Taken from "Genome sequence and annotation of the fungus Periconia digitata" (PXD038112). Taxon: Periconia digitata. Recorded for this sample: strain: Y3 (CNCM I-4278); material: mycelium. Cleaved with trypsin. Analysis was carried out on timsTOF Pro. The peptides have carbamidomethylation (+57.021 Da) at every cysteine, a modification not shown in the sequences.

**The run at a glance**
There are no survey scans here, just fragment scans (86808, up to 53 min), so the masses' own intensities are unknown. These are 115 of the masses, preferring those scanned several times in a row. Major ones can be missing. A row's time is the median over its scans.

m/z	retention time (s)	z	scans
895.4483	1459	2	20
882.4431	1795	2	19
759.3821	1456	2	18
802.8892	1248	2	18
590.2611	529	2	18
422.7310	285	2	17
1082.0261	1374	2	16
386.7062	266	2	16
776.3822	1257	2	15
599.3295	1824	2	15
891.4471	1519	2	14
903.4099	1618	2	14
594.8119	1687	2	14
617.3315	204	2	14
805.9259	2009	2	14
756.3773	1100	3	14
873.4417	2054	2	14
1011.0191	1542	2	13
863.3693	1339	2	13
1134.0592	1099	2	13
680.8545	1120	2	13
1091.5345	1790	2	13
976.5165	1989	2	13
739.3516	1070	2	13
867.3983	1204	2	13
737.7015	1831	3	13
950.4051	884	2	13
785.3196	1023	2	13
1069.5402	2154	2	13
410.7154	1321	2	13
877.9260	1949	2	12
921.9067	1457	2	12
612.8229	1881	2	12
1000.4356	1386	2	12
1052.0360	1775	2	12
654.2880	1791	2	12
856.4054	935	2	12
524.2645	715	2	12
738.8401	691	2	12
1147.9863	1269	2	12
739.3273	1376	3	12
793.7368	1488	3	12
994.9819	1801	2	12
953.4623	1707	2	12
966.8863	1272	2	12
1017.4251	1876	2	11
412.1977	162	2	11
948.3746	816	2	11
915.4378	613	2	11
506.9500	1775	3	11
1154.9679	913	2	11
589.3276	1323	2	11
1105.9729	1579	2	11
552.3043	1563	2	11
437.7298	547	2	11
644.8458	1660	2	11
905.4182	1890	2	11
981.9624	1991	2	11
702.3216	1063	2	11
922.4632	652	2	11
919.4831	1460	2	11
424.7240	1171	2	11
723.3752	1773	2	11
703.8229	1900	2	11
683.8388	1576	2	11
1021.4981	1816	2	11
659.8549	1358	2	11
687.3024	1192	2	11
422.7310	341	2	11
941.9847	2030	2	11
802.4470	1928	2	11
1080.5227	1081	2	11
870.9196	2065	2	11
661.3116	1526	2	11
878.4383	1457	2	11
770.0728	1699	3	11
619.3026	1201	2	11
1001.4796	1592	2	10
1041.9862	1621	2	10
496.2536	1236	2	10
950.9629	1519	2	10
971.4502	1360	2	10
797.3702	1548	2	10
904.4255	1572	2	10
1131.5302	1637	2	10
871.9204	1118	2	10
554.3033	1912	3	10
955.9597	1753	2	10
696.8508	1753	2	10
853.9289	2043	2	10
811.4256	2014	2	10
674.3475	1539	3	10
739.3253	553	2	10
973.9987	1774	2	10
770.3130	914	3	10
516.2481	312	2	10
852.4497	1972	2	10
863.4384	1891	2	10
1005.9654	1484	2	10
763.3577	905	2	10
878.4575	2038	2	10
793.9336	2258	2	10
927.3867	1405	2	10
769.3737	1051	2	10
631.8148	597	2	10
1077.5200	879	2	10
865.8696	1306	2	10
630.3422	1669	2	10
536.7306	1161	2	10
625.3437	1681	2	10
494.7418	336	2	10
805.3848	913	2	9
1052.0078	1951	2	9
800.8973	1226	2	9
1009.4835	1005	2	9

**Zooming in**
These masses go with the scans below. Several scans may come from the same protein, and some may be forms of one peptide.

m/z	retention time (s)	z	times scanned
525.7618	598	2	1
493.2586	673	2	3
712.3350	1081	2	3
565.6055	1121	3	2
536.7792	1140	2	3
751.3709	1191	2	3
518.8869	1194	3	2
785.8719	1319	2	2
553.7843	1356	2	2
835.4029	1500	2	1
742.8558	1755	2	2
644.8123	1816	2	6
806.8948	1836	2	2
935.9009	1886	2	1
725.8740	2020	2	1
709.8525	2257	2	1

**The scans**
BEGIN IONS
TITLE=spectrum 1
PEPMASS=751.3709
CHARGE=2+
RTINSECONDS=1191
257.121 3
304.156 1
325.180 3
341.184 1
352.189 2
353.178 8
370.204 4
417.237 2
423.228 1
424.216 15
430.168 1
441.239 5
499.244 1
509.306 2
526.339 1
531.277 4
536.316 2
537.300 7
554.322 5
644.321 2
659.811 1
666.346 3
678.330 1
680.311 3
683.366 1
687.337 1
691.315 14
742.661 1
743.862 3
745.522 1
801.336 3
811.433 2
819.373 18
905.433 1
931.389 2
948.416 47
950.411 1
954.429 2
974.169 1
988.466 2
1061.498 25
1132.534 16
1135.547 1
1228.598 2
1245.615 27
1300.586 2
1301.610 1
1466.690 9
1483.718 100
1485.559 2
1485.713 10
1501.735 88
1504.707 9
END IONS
Candidate: QQLAIEQCNIER (0.99)
From: K Homology domain-containing protein (PDIGIT_LOCUS5230, A0A9W4XKT4)
Peak identities: y2 304.156, y3 417.237, y4 531.277, y5 691.315, y6 819.373, y7 948.416, y8 1061.498, y9 1132.534, y10 1245.615, y11 2+ 687.337, b2 257.121, b3 370.204, b4 441.239, b5 554.322, b6 683.366, b7 811.433, y7-NH3 931.389, y10-NH3 1228.598, y11-H2O 2+ 678.330, b3-H2O 352.189, b3-NH3 353.178, b4-H2O 423.228, b4-NH3 424.216, b5-H2O 536.316, b5-NH3 537.300, b6-NH3 666.346, b8-NH3 954.429, parent 1501.735

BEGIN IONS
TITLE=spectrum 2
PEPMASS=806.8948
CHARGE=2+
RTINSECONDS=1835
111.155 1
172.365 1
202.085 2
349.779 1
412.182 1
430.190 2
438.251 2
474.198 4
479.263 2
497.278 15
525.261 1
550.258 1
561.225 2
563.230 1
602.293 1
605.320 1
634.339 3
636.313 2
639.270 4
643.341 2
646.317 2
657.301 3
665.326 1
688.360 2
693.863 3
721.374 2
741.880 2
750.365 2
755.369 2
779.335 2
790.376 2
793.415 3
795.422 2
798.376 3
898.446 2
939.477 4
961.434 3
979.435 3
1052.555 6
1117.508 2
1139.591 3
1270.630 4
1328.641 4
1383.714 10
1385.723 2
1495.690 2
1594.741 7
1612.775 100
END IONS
Candidate: NDIMSIFASHPPQR (0.99)
From: K Homology domain-containing protein (PDIGIT_LOCUS5230, A0A9W4XKT4)
Peak identities: y4 497.278, y5 634.339, y6 721.374, y8 939.477, y9 1052.555, y10 1139.591, y11 1270.630, y12 1383.714, b4 474.198, b5 561.225, b9-H2O 961.434, a2 202.085, parent-NH3 2+ 798.376, parent 1612.775

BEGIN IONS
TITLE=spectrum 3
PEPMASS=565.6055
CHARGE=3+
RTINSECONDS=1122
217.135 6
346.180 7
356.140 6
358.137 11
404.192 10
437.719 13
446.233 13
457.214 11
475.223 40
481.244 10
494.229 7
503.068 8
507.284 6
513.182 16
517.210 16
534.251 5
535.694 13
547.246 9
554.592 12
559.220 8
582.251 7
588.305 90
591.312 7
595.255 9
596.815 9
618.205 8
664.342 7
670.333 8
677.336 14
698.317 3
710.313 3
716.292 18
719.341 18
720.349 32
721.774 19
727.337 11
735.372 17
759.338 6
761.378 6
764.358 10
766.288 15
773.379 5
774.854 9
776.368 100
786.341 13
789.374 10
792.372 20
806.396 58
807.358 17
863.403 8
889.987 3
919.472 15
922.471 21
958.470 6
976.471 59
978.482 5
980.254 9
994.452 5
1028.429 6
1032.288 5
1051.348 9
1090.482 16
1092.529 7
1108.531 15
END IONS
Candidate: LAGPHESNIGMLENGR (0.90)
From: K Homology domain-containing protein (PDIGIT_LOCUS5230, A0A9W4XKT4)
Peak identities: y3 346.180, y4 475.223, y5 588.305, y6 719.341, y7 776.368, y13 2+ 727.337, b9 919.472, b10 976.471, y4-H2O 457.214, y7-NH3 759.338, b10-H2O 958.470, b11-NH3 1090.482

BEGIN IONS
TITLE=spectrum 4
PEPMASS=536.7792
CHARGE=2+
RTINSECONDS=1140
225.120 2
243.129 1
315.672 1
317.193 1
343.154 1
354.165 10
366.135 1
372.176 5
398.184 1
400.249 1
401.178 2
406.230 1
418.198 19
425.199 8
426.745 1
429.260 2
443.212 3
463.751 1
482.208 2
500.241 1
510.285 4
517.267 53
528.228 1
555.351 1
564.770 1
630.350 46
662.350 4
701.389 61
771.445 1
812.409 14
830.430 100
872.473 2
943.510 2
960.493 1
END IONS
Candidate: EIEAIVNER (0.99)
From: K Homology domain-containing protein (PDIGIT_LOCUS5230, A0A9W4XKT4)
Peak identities: y3 418.198, y4 517.267, y5 630.350, y6 701.389, y7 830.430, y8 943.510, b2 243.129, b3 372.176, b4 443.212, y3-NH3 401.178, y4-NH3 500.241, y7-H2O 812.409, y8-NH3 2+ 463.751, b2-H2O 225.120, b3-H2O 354.165, b4-H2O 425.199

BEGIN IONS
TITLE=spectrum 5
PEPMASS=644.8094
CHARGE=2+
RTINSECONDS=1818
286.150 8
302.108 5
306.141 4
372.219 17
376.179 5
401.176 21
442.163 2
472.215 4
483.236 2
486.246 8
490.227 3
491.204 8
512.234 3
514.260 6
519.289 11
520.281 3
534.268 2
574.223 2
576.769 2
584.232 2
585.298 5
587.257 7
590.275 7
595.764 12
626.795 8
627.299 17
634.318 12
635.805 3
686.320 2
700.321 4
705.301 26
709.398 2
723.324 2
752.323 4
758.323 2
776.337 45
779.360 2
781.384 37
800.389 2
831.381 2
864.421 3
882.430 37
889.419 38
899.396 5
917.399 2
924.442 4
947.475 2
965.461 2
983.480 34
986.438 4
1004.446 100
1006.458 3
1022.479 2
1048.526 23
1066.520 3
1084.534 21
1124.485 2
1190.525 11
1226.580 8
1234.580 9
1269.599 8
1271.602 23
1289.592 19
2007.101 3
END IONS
Candidate: GFTTTFDFPQK (0.99)
From: K Homology domain-containing protein (PDIGIT_LOCUS5230, A0A9W4XKT4)
Peak identities: y3 372.219, y4 519.289, y5 634.318, y6 781.384, y7 882.430, y8 983.480, y9 1084.534, b3 306.141, b8 917.399, y7-H2O 864.421, y8-H2O 965.461, y8-H2O 2+ 483.236, y9-H2O 1066.520, b5-H2O 490.227, b7-H2O 752.323, b8-H2O 899.396, b10-H2O 1124.485, parent-H2O 2+ 635.805
Probable second peptide in the scan: VWDLADVDGDGK, 2+, precursor 645.30. Ions: y4 376.179, y5 491.204, b4 514.260, b5 585.298, y6 590.275, y7 705.301, y8 776.337, y9 889.419, y10 1004.446, y11 1190.525

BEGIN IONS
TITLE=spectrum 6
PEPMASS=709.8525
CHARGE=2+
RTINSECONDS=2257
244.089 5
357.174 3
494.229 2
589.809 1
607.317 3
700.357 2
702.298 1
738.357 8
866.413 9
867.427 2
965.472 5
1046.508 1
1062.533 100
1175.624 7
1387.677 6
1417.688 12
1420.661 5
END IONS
Candidate: DQIPVQMLFGDR (0.99)
From: K Homology domain-containing protein (PDIGIT_LOCUS5230, A0A9W4XKT4)
Peak identities: y4 494.229, y5 607.317, y6 738.357, y7 866.413, y8 965.472, y9 1062.533, y10 1175.624, b2 244.089, b3 357.174

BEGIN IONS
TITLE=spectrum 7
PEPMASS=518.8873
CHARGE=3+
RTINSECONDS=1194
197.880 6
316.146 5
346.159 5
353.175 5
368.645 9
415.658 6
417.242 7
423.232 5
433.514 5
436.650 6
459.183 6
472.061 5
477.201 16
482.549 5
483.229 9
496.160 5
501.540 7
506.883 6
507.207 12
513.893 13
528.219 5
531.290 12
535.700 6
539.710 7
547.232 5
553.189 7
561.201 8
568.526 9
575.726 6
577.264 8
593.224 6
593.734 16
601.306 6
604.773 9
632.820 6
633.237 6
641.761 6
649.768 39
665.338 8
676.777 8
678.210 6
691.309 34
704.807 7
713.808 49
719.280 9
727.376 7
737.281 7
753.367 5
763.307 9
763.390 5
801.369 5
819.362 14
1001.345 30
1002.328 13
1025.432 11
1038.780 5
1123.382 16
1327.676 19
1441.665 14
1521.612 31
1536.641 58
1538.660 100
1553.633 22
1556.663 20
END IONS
Relative to scan 1, the neutral mass is about 52.91 Da heavier. The peaks in common include scan 1's y3, y4, y5 and y6. Moved by the same mass, divided by the ion's charge: scan 1's y7 to 1001.345, y11 2+ to 713.808.
Candidate: QQLAIEQCNIER with an iron(III) ion in place of three protons (+52.911 Da) (unlocalised) (0.90)
From: K Homology domain-containing protein (PDIGIT_LOCUS5230, A0A9W4XKT4)
Peak identities: y3 417.242, y4 531.290, y5 691.309, y5 2+ 346.159, y6 819.362, y7 1001.345, y9 2+ 593.224, y10 2+ 649.768, y10 3+ 433.514, y11 2+ 713.808, y6-H2O 801.369, y11-H2O 2+ 704.807, b3-NH3 353.175, b4-H2O 423.232

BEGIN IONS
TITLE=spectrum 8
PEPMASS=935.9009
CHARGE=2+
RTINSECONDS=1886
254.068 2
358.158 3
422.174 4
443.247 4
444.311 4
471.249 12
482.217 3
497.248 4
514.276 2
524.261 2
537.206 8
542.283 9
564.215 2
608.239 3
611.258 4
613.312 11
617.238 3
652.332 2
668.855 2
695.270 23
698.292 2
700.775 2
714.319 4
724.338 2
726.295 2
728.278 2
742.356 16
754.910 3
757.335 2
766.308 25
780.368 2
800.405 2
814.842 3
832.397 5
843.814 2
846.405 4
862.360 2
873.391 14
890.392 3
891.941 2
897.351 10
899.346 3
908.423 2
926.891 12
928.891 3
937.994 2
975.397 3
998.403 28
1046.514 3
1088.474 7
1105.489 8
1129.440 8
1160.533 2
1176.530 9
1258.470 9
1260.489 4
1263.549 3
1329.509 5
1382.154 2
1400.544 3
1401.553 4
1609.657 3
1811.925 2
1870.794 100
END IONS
Candidate: LEDIAAEMTMASADCSR (0.99)
From: K Homology domain-containing protein (PDIGIT_LOCUS5230, A0A9W4XKT4)
Peak identities: y3 422.174, y4 537.206, y5 608.239, y6 695.270, y7 766.308, y8 897.351, y9 998.403, y10 1129.440, y11 1258.470, y12 1329.509, y13 1400.544, y13 2+ 700.775, y14 2+ 757.335, y15 2+ 814.842, b3 358.158, b4 471.249, b5 542.283, b6 613.312, b7 742.356, b8 873.391, b10 1105.489, b11 1176.530, b12 1263.549, b15 1609.657, b5-H2O 524.261, b7-H2O 724.338, a4 443.247, parent-H2O 2+ 926.891, parent 1870.794, y13 13C 1401.553

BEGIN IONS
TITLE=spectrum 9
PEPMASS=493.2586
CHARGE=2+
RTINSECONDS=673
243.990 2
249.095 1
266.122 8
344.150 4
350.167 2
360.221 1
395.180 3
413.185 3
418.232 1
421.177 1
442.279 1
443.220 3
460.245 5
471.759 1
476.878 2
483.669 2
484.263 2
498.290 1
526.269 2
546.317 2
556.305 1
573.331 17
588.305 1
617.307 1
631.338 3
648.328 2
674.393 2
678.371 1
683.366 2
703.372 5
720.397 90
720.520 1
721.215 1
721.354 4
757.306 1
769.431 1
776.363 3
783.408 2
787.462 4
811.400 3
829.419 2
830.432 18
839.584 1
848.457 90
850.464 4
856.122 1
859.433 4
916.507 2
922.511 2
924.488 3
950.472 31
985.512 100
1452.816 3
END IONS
Candidate: HQFIVGER (0.99)
From: K Homology domain-containing protein (PDIGIT_LOCUS5230, A0A9W4XKT4)
Peak identities: y4 460.245, y5 573.331, y6 720.397, y7 848.457, b2 266.122, b3 413.185, b4 526.269, b7 811.400, y3-NH3 344.150, y4-NH3 443.220, y5-NH3 556.305, y6-NH3 703.372, y7-H2O 830.432, b2-NH3 249.095, b3-H2O 395.180, a7 783.408, parent-H2O 2+ 484.263, parent 985.512, internal-FIV 360.221

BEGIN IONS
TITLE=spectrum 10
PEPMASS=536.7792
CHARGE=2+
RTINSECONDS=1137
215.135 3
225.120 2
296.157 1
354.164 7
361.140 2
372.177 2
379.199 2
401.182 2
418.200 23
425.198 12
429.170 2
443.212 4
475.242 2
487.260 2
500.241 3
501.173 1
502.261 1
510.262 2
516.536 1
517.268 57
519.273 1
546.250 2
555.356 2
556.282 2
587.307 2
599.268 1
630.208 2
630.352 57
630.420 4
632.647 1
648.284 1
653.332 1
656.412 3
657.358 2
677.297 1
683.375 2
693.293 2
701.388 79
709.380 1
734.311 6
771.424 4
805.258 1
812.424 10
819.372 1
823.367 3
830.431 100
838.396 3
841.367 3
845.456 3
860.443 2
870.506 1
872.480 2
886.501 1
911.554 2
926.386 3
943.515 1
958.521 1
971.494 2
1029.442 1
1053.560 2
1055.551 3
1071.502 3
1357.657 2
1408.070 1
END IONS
The same precursor as scan 4 and at about the same time. Shared peaks include scan 4's b3, b4, y3, y4, y5, y6, y7 and y8.
Candidate: EIEAIVNER (0.99)
From: K Homology domain-containing protein (PDIGIT_LOCUS5230, A0A9W4XKT4)
Peak identities: y3 418.200, y4 517.268, y5 630.352, y6 701.388, y7 830.431, y8 943.515, b3 372.177, b4 443.212, y4-NH3 500.241, y6-H2O 683.375, y7-H2O 812.424, b2-H2O 225.120, b3-H2O 354.164, b4-H2O 425.198, a2 215.135

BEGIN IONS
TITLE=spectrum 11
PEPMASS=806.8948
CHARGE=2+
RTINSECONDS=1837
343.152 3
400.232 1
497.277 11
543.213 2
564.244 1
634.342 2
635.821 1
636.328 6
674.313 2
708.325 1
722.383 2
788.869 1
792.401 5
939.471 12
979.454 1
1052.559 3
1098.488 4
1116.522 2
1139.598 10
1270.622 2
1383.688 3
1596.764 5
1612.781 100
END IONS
Same precursor as scan 2 and at about the same time. Recurring here: scan 2's y4, y5, y8, y9, y10 and y11.
Candidate: NDIMSIFASHPPQR (0.99)
From: K Homology domain-containing protein (PDIGIT_LOCUS5230, A0A9W4XKT4)
Peak identities: y3 400.232, y4 497.277, y5 634.342, y7 792.401, y8 939.471, y9 1052.559, y10 1139.598, y11 1270.622, y11 2+ 635.821, b6 674.313, b9 979.454, b10 1116.522, b5-H2O 543.213, b10-H2O 1098.488, parent 1612.781

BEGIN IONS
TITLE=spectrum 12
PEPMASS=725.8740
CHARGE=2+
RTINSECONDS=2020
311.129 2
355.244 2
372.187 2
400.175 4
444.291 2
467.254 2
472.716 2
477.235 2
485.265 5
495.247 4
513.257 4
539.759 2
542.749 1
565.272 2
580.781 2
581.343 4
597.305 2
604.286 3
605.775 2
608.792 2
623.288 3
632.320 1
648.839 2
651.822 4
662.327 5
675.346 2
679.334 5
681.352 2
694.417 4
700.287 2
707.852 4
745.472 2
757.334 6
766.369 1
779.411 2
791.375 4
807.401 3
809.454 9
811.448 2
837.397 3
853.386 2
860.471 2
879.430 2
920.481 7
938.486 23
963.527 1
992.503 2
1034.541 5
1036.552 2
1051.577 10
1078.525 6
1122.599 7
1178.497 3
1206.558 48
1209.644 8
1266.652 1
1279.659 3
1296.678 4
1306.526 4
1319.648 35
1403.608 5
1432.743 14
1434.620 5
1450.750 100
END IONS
Candidate: GPSSALEDLHAQIL (0.99)
From: K Homology domain-containing protein (PDIGIT_LOCUS5230, A0A9W4XKT4)
Peak identities: y5 581.343, y6 694.417, y7 809.454, y8 938.486, y9 1051.577, y10 1122.599, y11 1209.644, y12 1296.678, y12 2+ 648.839, b5 400.175, b6 513.257, b8 757.334, b11 1078.525, b11 2+ 539.759, b12 1206.558, b13 1319.648, y8-H2O 920.481, y9-NH3 1034.541, y12-NH3 1279.659, b4-H2O 311.129, b6-H2O 495.247, b13-NH3 2+ 651.822, a5 372.187, a6 485.265, parent 1450.750

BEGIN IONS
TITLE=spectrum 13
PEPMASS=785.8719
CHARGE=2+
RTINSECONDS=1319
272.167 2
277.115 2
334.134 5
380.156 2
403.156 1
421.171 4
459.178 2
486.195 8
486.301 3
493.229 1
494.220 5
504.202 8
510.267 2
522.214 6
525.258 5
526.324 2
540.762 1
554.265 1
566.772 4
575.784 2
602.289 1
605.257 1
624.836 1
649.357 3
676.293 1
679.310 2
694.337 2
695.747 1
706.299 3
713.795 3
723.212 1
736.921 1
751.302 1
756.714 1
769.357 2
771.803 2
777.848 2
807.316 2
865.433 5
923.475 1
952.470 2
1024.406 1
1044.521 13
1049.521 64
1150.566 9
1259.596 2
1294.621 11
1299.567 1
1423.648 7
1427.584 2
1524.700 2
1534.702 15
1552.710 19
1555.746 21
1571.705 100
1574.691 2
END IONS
Candidate: FEGSTPSSEYTIPR (0.99)
From: K Homology domain-containing protein (PDIGIT_LOCUS5230, A0A9W4XKT4)
Peak identities: y2 272.167, y4 486.301, y5 649.357, y7 865.433, y8 952.470, y9 1049.521, y9 2+ 525.258, y10 1150.566, y10 2+ 575.784, y12 1294.621, y13 1423.648, b2 277.115, b3 334.134, b4 421.171, b5 522.214, b7 706.299, b12 1299.567, y10-H2O 2+ 566.772, b4-H2O 403.156, b5-H2O 504.202, a5 494.220

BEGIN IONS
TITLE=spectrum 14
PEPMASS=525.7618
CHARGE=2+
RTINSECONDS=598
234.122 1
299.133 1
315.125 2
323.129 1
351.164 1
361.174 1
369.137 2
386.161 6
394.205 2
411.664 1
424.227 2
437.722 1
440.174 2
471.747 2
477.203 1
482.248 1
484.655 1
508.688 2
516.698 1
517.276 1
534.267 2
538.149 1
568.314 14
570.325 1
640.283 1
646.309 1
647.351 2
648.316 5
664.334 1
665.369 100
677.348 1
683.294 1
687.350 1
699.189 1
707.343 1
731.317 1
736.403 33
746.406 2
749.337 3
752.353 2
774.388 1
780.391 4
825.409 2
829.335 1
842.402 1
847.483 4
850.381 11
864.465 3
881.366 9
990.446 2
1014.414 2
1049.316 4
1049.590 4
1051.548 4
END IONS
Candidate: DAQAPPQAPR (0.75) or another sequence or form (0.25)
From: K Homology domain-containing protein (PDIGIT_LOCUS5230, A0A9W4XKT4), if the peptide is right
Peak identities: y5 568.314, y6 665.369, y7 736.403, y8 864.465, b3 315.125, b4 386.161, y8-NH3 2+ 424.227, b4-NH3 369.137, internal-QAPP 394.205

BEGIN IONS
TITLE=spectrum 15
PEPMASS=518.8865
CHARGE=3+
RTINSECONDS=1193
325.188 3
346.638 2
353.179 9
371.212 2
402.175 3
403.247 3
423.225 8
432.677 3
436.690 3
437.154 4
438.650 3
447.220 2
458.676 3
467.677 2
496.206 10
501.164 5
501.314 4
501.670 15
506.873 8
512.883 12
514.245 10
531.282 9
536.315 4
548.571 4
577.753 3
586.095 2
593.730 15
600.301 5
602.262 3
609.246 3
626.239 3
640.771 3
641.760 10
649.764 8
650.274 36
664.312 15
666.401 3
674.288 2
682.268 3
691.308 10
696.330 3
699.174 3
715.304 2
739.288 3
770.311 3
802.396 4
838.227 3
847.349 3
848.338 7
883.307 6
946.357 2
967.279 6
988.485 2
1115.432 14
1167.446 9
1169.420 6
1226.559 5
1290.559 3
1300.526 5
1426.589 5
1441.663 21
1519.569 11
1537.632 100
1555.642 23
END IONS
Candidate: QQLAIEQCNIER with an iron(III) ion in place of three protons (+52.911 Da) (unlocalised) (0.40) or another sequence or form (0.60)
From: K Homology domain-containing protein (PDIGIT_LOCUS5230, A0A9W4XKT4), if the peptide is right
Peak identities: y4 531.282, y5 691.308, y7 2+ 501.164, y10 2+ 649.764, y11 1426.589, y5-NH3 674.288, b3-NH3 353.179, b4-H2O 423.225, b5-H2O 536.315, parent-H2O 3+ 512.883

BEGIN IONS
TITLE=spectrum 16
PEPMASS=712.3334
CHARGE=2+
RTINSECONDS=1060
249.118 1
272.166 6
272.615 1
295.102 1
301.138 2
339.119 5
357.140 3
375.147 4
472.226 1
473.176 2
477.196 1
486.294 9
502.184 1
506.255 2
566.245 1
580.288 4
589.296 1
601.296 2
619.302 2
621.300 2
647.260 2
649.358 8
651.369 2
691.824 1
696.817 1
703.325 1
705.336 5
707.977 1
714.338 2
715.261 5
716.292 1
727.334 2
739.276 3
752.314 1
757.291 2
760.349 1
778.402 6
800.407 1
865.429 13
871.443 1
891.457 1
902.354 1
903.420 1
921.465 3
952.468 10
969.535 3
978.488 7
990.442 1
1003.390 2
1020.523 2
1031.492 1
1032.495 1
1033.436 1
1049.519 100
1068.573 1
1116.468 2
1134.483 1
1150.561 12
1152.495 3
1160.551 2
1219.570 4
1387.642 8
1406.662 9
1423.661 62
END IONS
Relative to scan 13, this peptide measures about 147.08 Da lighter. The peaks in common include that scan's y2, y4, y5, y7, y8, y9 and y10. Moved by the same mass: that scan's b5 to 375.147 (b4 here), b12 to 1152.495 (b11 here).
Candidate: EGSTPSSEYTIPR (0.99)
From: K Homology domain-containing protein (PDIGIT_LOCUS5230, A0A9W4XKT4)
Peak identities: y2 272.166, y4 486.294, y5 649.358, y6 778.402, y7 865.429, y8 952.468, y9 1049.519, y10 1150.561, y11 2+ 619.302, b4 375.147, b11 1152.495, y9-H2O 1031.492, y9-NH3 1032.495, y11-H2O 1219.570, b4-H2O 357.140, b8-H2O 757.291, b11-H2O 1134.483, parent-H2O 2+ 703.325, parent 1423.661

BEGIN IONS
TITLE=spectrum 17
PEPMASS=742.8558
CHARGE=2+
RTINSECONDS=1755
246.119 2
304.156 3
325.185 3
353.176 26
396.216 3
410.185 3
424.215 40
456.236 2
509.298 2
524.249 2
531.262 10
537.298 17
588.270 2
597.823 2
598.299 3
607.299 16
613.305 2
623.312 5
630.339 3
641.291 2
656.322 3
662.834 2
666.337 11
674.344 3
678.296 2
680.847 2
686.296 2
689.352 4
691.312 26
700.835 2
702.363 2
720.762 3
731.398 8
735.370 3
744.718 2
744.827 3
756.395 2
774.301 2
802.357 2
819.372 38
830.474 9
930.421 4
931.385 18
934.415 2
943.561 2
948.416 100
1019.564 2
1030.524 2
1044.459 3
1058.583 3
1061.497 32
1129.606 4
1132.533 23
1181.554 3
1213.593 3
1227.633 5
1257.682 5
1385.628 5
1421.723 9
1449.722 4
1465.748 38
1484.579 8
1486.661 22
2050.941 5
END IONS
Relative to scan 1, this peptide measures about 17.03 Da lighter. Shared peaks include scan 1's y2, y5, y6, y7, y8 and y9. Shifted by that mass: scan 1's b3 to 353.176, b4 to 424.215, b5 to 537.298, b6 to 666.337.
Candidate: [-17.0265]-QQLAIEQCNIER (0.99)
From: K Homology domain-containing protein (PDIGIT_LOCUS5230, A0A9W4XKT4)
Peak identities: y2 304.156, y5 691.312, y6 819.372, y6 2+ 410.185, y7 948.416, y8 1061.497, y9 1132.533, y10 2+ 623.312, b3 353.176, b4 424.215, b5 537.298, b6 666.337, b10 1181.554, y7-NH3 931.385, y8-NH3 1044.459, a3 325.185

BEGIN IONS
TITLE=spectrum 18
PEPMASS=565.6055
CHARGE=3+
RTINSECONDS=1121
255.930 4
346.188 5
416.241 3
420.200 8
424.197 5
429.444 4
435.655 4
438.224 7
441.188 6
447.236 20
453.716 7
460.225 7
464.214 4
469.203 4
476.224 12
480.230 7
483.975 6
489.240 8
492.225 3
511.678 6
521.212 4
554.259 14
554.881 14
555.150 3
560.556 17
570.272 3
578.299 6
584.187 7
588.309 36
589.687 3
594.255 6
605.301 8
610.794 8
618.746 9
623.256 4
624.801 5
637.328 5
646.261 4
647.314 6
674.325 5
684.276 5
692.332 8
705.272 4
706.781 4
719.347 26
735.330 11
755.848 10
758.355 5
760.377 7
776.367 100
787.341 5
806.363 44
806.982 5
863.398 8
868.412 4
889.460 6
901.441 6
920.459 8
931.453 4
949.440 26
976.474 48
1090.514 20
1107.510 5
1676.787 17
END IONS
Same precursor as scan 3 and at about the same time. Recurring here: that scan's b10, y3, y5, y6 and y7.
Candidate: LAGPHESNIGMLENGR (0.99)
From: K Homology domain-containing protein (PDIGIT_LOCUS5230, A0A9W4XKT4)
Peak identities: y3 346.188, y5 588.309, y6 719.347, y7 776.367, y8 889.460, y10 1090.514, y14 2+ 755.848, b6 605.301, b7 692.332, b8 806.363, b9 2+ 460.225, b10 976.474, b11 1107.510, b11 2+ 554.259, b12 2+ 610.794, y7-H2O 758.355, b7-H2O 674.325, b9-H2O 901.441, b10-NH3 2+ 480.230

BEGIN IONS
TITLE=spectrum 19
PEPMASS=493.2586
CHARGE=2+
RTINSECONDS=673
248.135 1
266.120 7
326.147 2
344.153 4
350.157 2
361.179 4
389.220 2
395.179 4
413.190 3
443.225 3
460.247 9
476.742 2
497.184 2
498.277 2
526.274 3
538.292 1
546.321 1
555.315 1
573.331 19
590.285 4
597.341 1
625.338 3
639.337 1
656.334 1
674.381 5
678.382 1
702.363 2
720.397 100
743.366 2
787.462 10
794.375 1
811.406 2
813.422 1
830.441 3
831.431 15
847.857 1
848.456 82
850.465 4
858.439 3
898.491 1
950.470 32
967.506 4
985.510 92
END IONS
The same precursor as scan 9 and at about the same time. Recurring here: scan 9's b2, b3, b4, b7, y4, y5, y6 and y7.
Candidate: HQFIVGER (0.99)
From: K Homology domain-containing protein (PDIGIT_LOCUS5230, A0A9W4XKT4)
Peak identities: y3 361.179, y4 460.247, y5 573.331, y6 720.397, y7 848.456, b2 266.120, b3 413.190, b4 526.274, b5 625.338, b7 811.406, y3-NH3 344.153, y4-NH3 443.225, y5-H2O 555.315, y7-H2O 830.441, y7-NH3 831.431, b3-H2O 395.179, b7-NH3 794.375, a4 498.277, a5 597.341, parent 985.510

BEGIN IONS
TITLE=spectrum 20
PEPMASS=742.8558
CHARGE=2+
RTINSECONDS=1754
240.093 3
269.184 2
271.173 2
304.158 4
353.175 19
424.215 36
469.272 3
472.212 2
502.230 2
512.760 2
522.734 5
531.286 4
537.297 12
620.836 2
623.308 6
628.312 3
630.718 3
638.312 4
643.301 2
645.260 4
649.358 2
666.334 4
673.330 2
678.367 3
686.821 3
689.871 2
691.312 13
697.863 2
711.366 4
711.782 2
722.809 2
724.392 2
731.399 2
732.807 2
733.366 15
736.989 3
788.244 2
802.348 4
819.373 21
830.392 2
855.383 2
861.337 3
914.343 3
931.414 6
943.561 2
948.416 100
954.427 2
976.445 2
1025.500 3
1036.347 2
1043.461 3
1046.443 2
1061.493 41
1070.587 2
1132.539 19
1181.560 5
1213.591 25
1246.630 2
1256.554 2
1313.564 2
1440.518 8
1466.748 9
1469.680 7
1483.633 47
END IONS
The same precursor as scan 17 and at about the same time. Recurring here: that scan's b10, y2, y5, y6, y7, y8, y9 and y10 2+.
Candidate: [-17.0265]-QQLAIEQCNIER (0.99)
From: K Homology domain-containing protein (PDIGIT_LOCUS5230, A0A9W4XKT4)
Peak identities: y2 304.158, y4 531.286, y5 691.312, y6 819.373, y7 948.416, y8 1061.493, y9 1132.539, y10 2+ 623.308, b2 240.093, b3 353.175, b4 424.215, b5 537.297, b6 666.334, b8 954.427, b10 1181.560, y6-NH3 802.348, y8-NH3 2+ 522.734

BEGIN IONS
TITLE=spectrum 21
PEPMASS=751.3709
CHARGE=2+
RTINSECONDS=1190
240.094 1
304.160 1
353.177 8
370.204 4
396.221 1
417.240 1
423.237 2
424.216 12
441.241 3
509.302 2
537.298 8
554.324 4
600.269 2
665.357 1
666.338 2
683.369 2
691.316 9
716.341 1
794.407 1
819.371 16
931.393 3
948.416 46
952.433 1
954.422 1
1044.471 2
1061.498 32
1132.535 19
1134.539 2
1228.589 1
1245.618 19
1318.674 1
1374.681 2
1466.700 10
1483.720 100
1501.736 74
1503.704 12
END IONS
Same precursor as scan 1 and at about the same time. Recurring here: scan 1's y2, y3, y5, y6, y7, y8, y9 and y10.
Candidate: QQLAIEQCNIER (0.99)
From: K Homology domain-containing protein (PDIGIT_LOCUS5230, A0A9W4XKT4)
Peak identities: y2 304.160, y3 417.240, y5 691.316, y6 819.371, y7 948.416, y8 1061.498, y9 1132.535, y10 1245.618, b3 370.204, b4 441.241, b5 554.324, b6 683.369, y7-NH3 931.393, y8-NH3 1044.471, y10-NH3 1228.589, b2-NH3 240.094, b3-NH3 353.177, b4-H2O 423.237, b4-NH3 424.216, b5-NH3 537.298, b6-H2O 665.357, b6-NH3 666.338, b7-NH3 794.407, b8-NH3 954.422, parent 1501.736

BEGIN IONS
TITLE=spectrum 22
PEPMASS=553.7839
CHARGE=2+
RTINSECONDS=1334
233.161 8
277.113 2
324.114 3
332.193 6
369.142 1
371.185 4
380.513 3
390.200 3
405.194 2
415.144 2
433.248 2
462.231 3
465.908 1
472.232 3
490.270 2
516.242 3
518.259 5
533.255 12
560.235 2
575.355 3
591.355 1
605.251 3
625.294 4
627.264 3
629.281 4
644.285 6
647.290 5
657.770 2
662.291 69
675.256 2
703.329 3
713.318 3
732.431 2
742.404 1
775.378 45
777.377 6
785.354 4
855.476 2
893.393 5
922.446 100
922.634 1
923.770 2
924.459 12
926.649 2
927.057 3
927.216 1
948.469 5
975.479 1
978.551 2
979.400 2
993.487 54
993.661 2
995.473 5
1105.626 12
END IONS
Candidate: LAFIEQEEK (0.99)
From: K Homology domain-containing protein (PDIGIT_LOCUS5230, A0A9W4XKT4)
Peak identities: y3 405.194, y4 533.255, y5 662.291, y6 775.378, y7 922.446, y8 993.487, b3 332.193, y5-H2O 644.285, y8-H2O 975.479, internal-FIE 390.200, internal-FIEQ 518.259

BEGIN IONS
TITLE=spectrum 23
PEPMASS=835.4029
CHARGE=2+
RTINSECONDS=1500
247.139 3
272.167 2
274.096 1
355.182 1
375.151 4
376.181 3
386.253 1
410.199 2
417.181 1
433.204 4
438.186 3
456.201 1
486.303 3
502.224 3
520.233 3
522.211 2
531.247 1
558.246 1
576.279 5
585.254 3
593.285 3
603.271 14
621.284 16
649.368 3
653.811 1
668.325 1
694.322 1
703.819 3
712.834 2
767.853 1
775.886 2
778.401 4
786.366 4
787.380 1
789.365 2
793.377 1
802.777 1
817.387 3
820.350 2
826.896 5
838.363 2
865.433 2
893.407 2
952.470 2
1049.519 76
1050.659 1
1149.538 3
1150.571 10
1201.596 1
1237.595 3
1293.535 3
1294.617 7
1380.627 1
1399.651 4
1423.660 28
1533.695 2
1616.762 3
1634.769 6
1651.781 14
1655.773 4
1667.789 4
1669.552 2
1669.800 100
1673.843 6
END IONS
Compared with scan 13, the neutral mass is about 99.06 Da heavier. Shared peaks include scan 13's y4, y5, y7, y8, y9, y10, y12 and y13. Shifted by that mass: that scan's b2 to 376.181 (b3 here), b3 to 433.204 (b4 here), b4 to 520.233 (b5 here), b5 to 621.284 (b6 here).
Candidate: VFEGSTPSSEYTIPR (0.99)
From: K Homology domain-containing protein (PDIGIT_LOCUS5230, A0A9W4XKT4)
Peak identities: y2 272.167, y4 486.303, y5 649.368, y6 778.401, y7 865.433, y8 952.470, y9 1049.519, y10 1150.571, y11 1237.595, y12 1294.617, y13 1423.660, b2 247.139, b3 376.181, b4 433.204, b5 520.233, b6 621.284, y13-NH3 2+ 703.819, b5-H2O 502.224, b6-H2O 603.271, b13-H2O 1380.627, a6 593.285, parent-NH3 2+ 826.896, parent 1669.800, internal-EGST 375.151

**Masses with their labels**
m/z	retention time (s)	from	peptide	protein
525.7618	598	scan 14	DAQAPPQAPR (uncertain)	K Homology domain-containing protein (A0A9W4XKT4), if the peptide is right
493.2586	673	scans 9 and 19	HQFIVGER	K Homology domain-containing protein (A0A9W4XKT4)
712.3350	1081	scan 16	EGSTPSSEYTIPR	K Homology domain-containing protein (A0A9W4XKT4)
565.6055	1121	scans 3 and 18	LAGPHESNIGMLENGR	K Homology domain-containing protein (A0A9W4XKT4)
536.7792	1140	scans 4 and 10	EIEAIVNER	K Homology domain-containing protein (A0A9W4XKT4)
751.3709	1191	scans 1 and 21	QQLAIEQCNIER	K Homology domain-containing protein (A0A9W4XKT4)
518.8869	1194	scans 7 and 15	QQLAIEQCNIER with an iron(III) ion in place of three protons (+52.911 Da) (unlocalised)	K Homology domain-containing protein (A0A9W4XKT4)
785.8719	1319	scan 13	FEGSTPSSEYTIPR	K Homology domain-containing protein (A0A9W4XKT4)
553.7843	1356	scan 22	LAFIEQEEK	K Homology domain-containing protein (A0A9W4XKT4)
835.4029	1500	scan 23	VFEGSTPSSEYTIPR	K Homology domain-containing protein (A0A9W4XKT4)
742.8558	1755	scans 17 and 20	[-17.0265]-QQLAIEQCNIER	K Homology domain-containing protein (A0A9W4XKT4)
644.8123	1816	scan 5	GFTTTFDFPQK	K Homology domain-containing protein (A0A9W4XKT4)
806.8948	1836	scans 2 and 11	NDIMSIFASHPPQR	K Homology domain-containing protein (A0A9W4XKT4)
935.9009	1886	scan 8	LEDIAAEMTMASADCSR	K Homology domain-containing protein (A0A9W4XKT4)
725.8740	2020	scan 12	GPSSALEDLHAQIL	K Homology domain-containing protein (A0A9W4XKT4)
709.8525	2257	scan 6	DQIPVQMLFGDR	K Homology domain-containing protein (A0A9W4XKT4)

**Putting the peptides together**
- Scans 1, 2, 3, 4, 5, 6, 7, 8, 9, 10, 11, 12, 13, 16, 17, 18, 19, 20, 21, 22 and 23: 13 peptides of K Homology domain-containing protein (PDIGIT_LOCUS5230, A0A9W4XKT4). These scans cover residues 301-309, 328-343, 404-415, 418-425, 468-484, 544-557, 602-616, 677-688, 704-725 and 731-741 of its 1320 residues. Scans 14 and 15 may belong here too.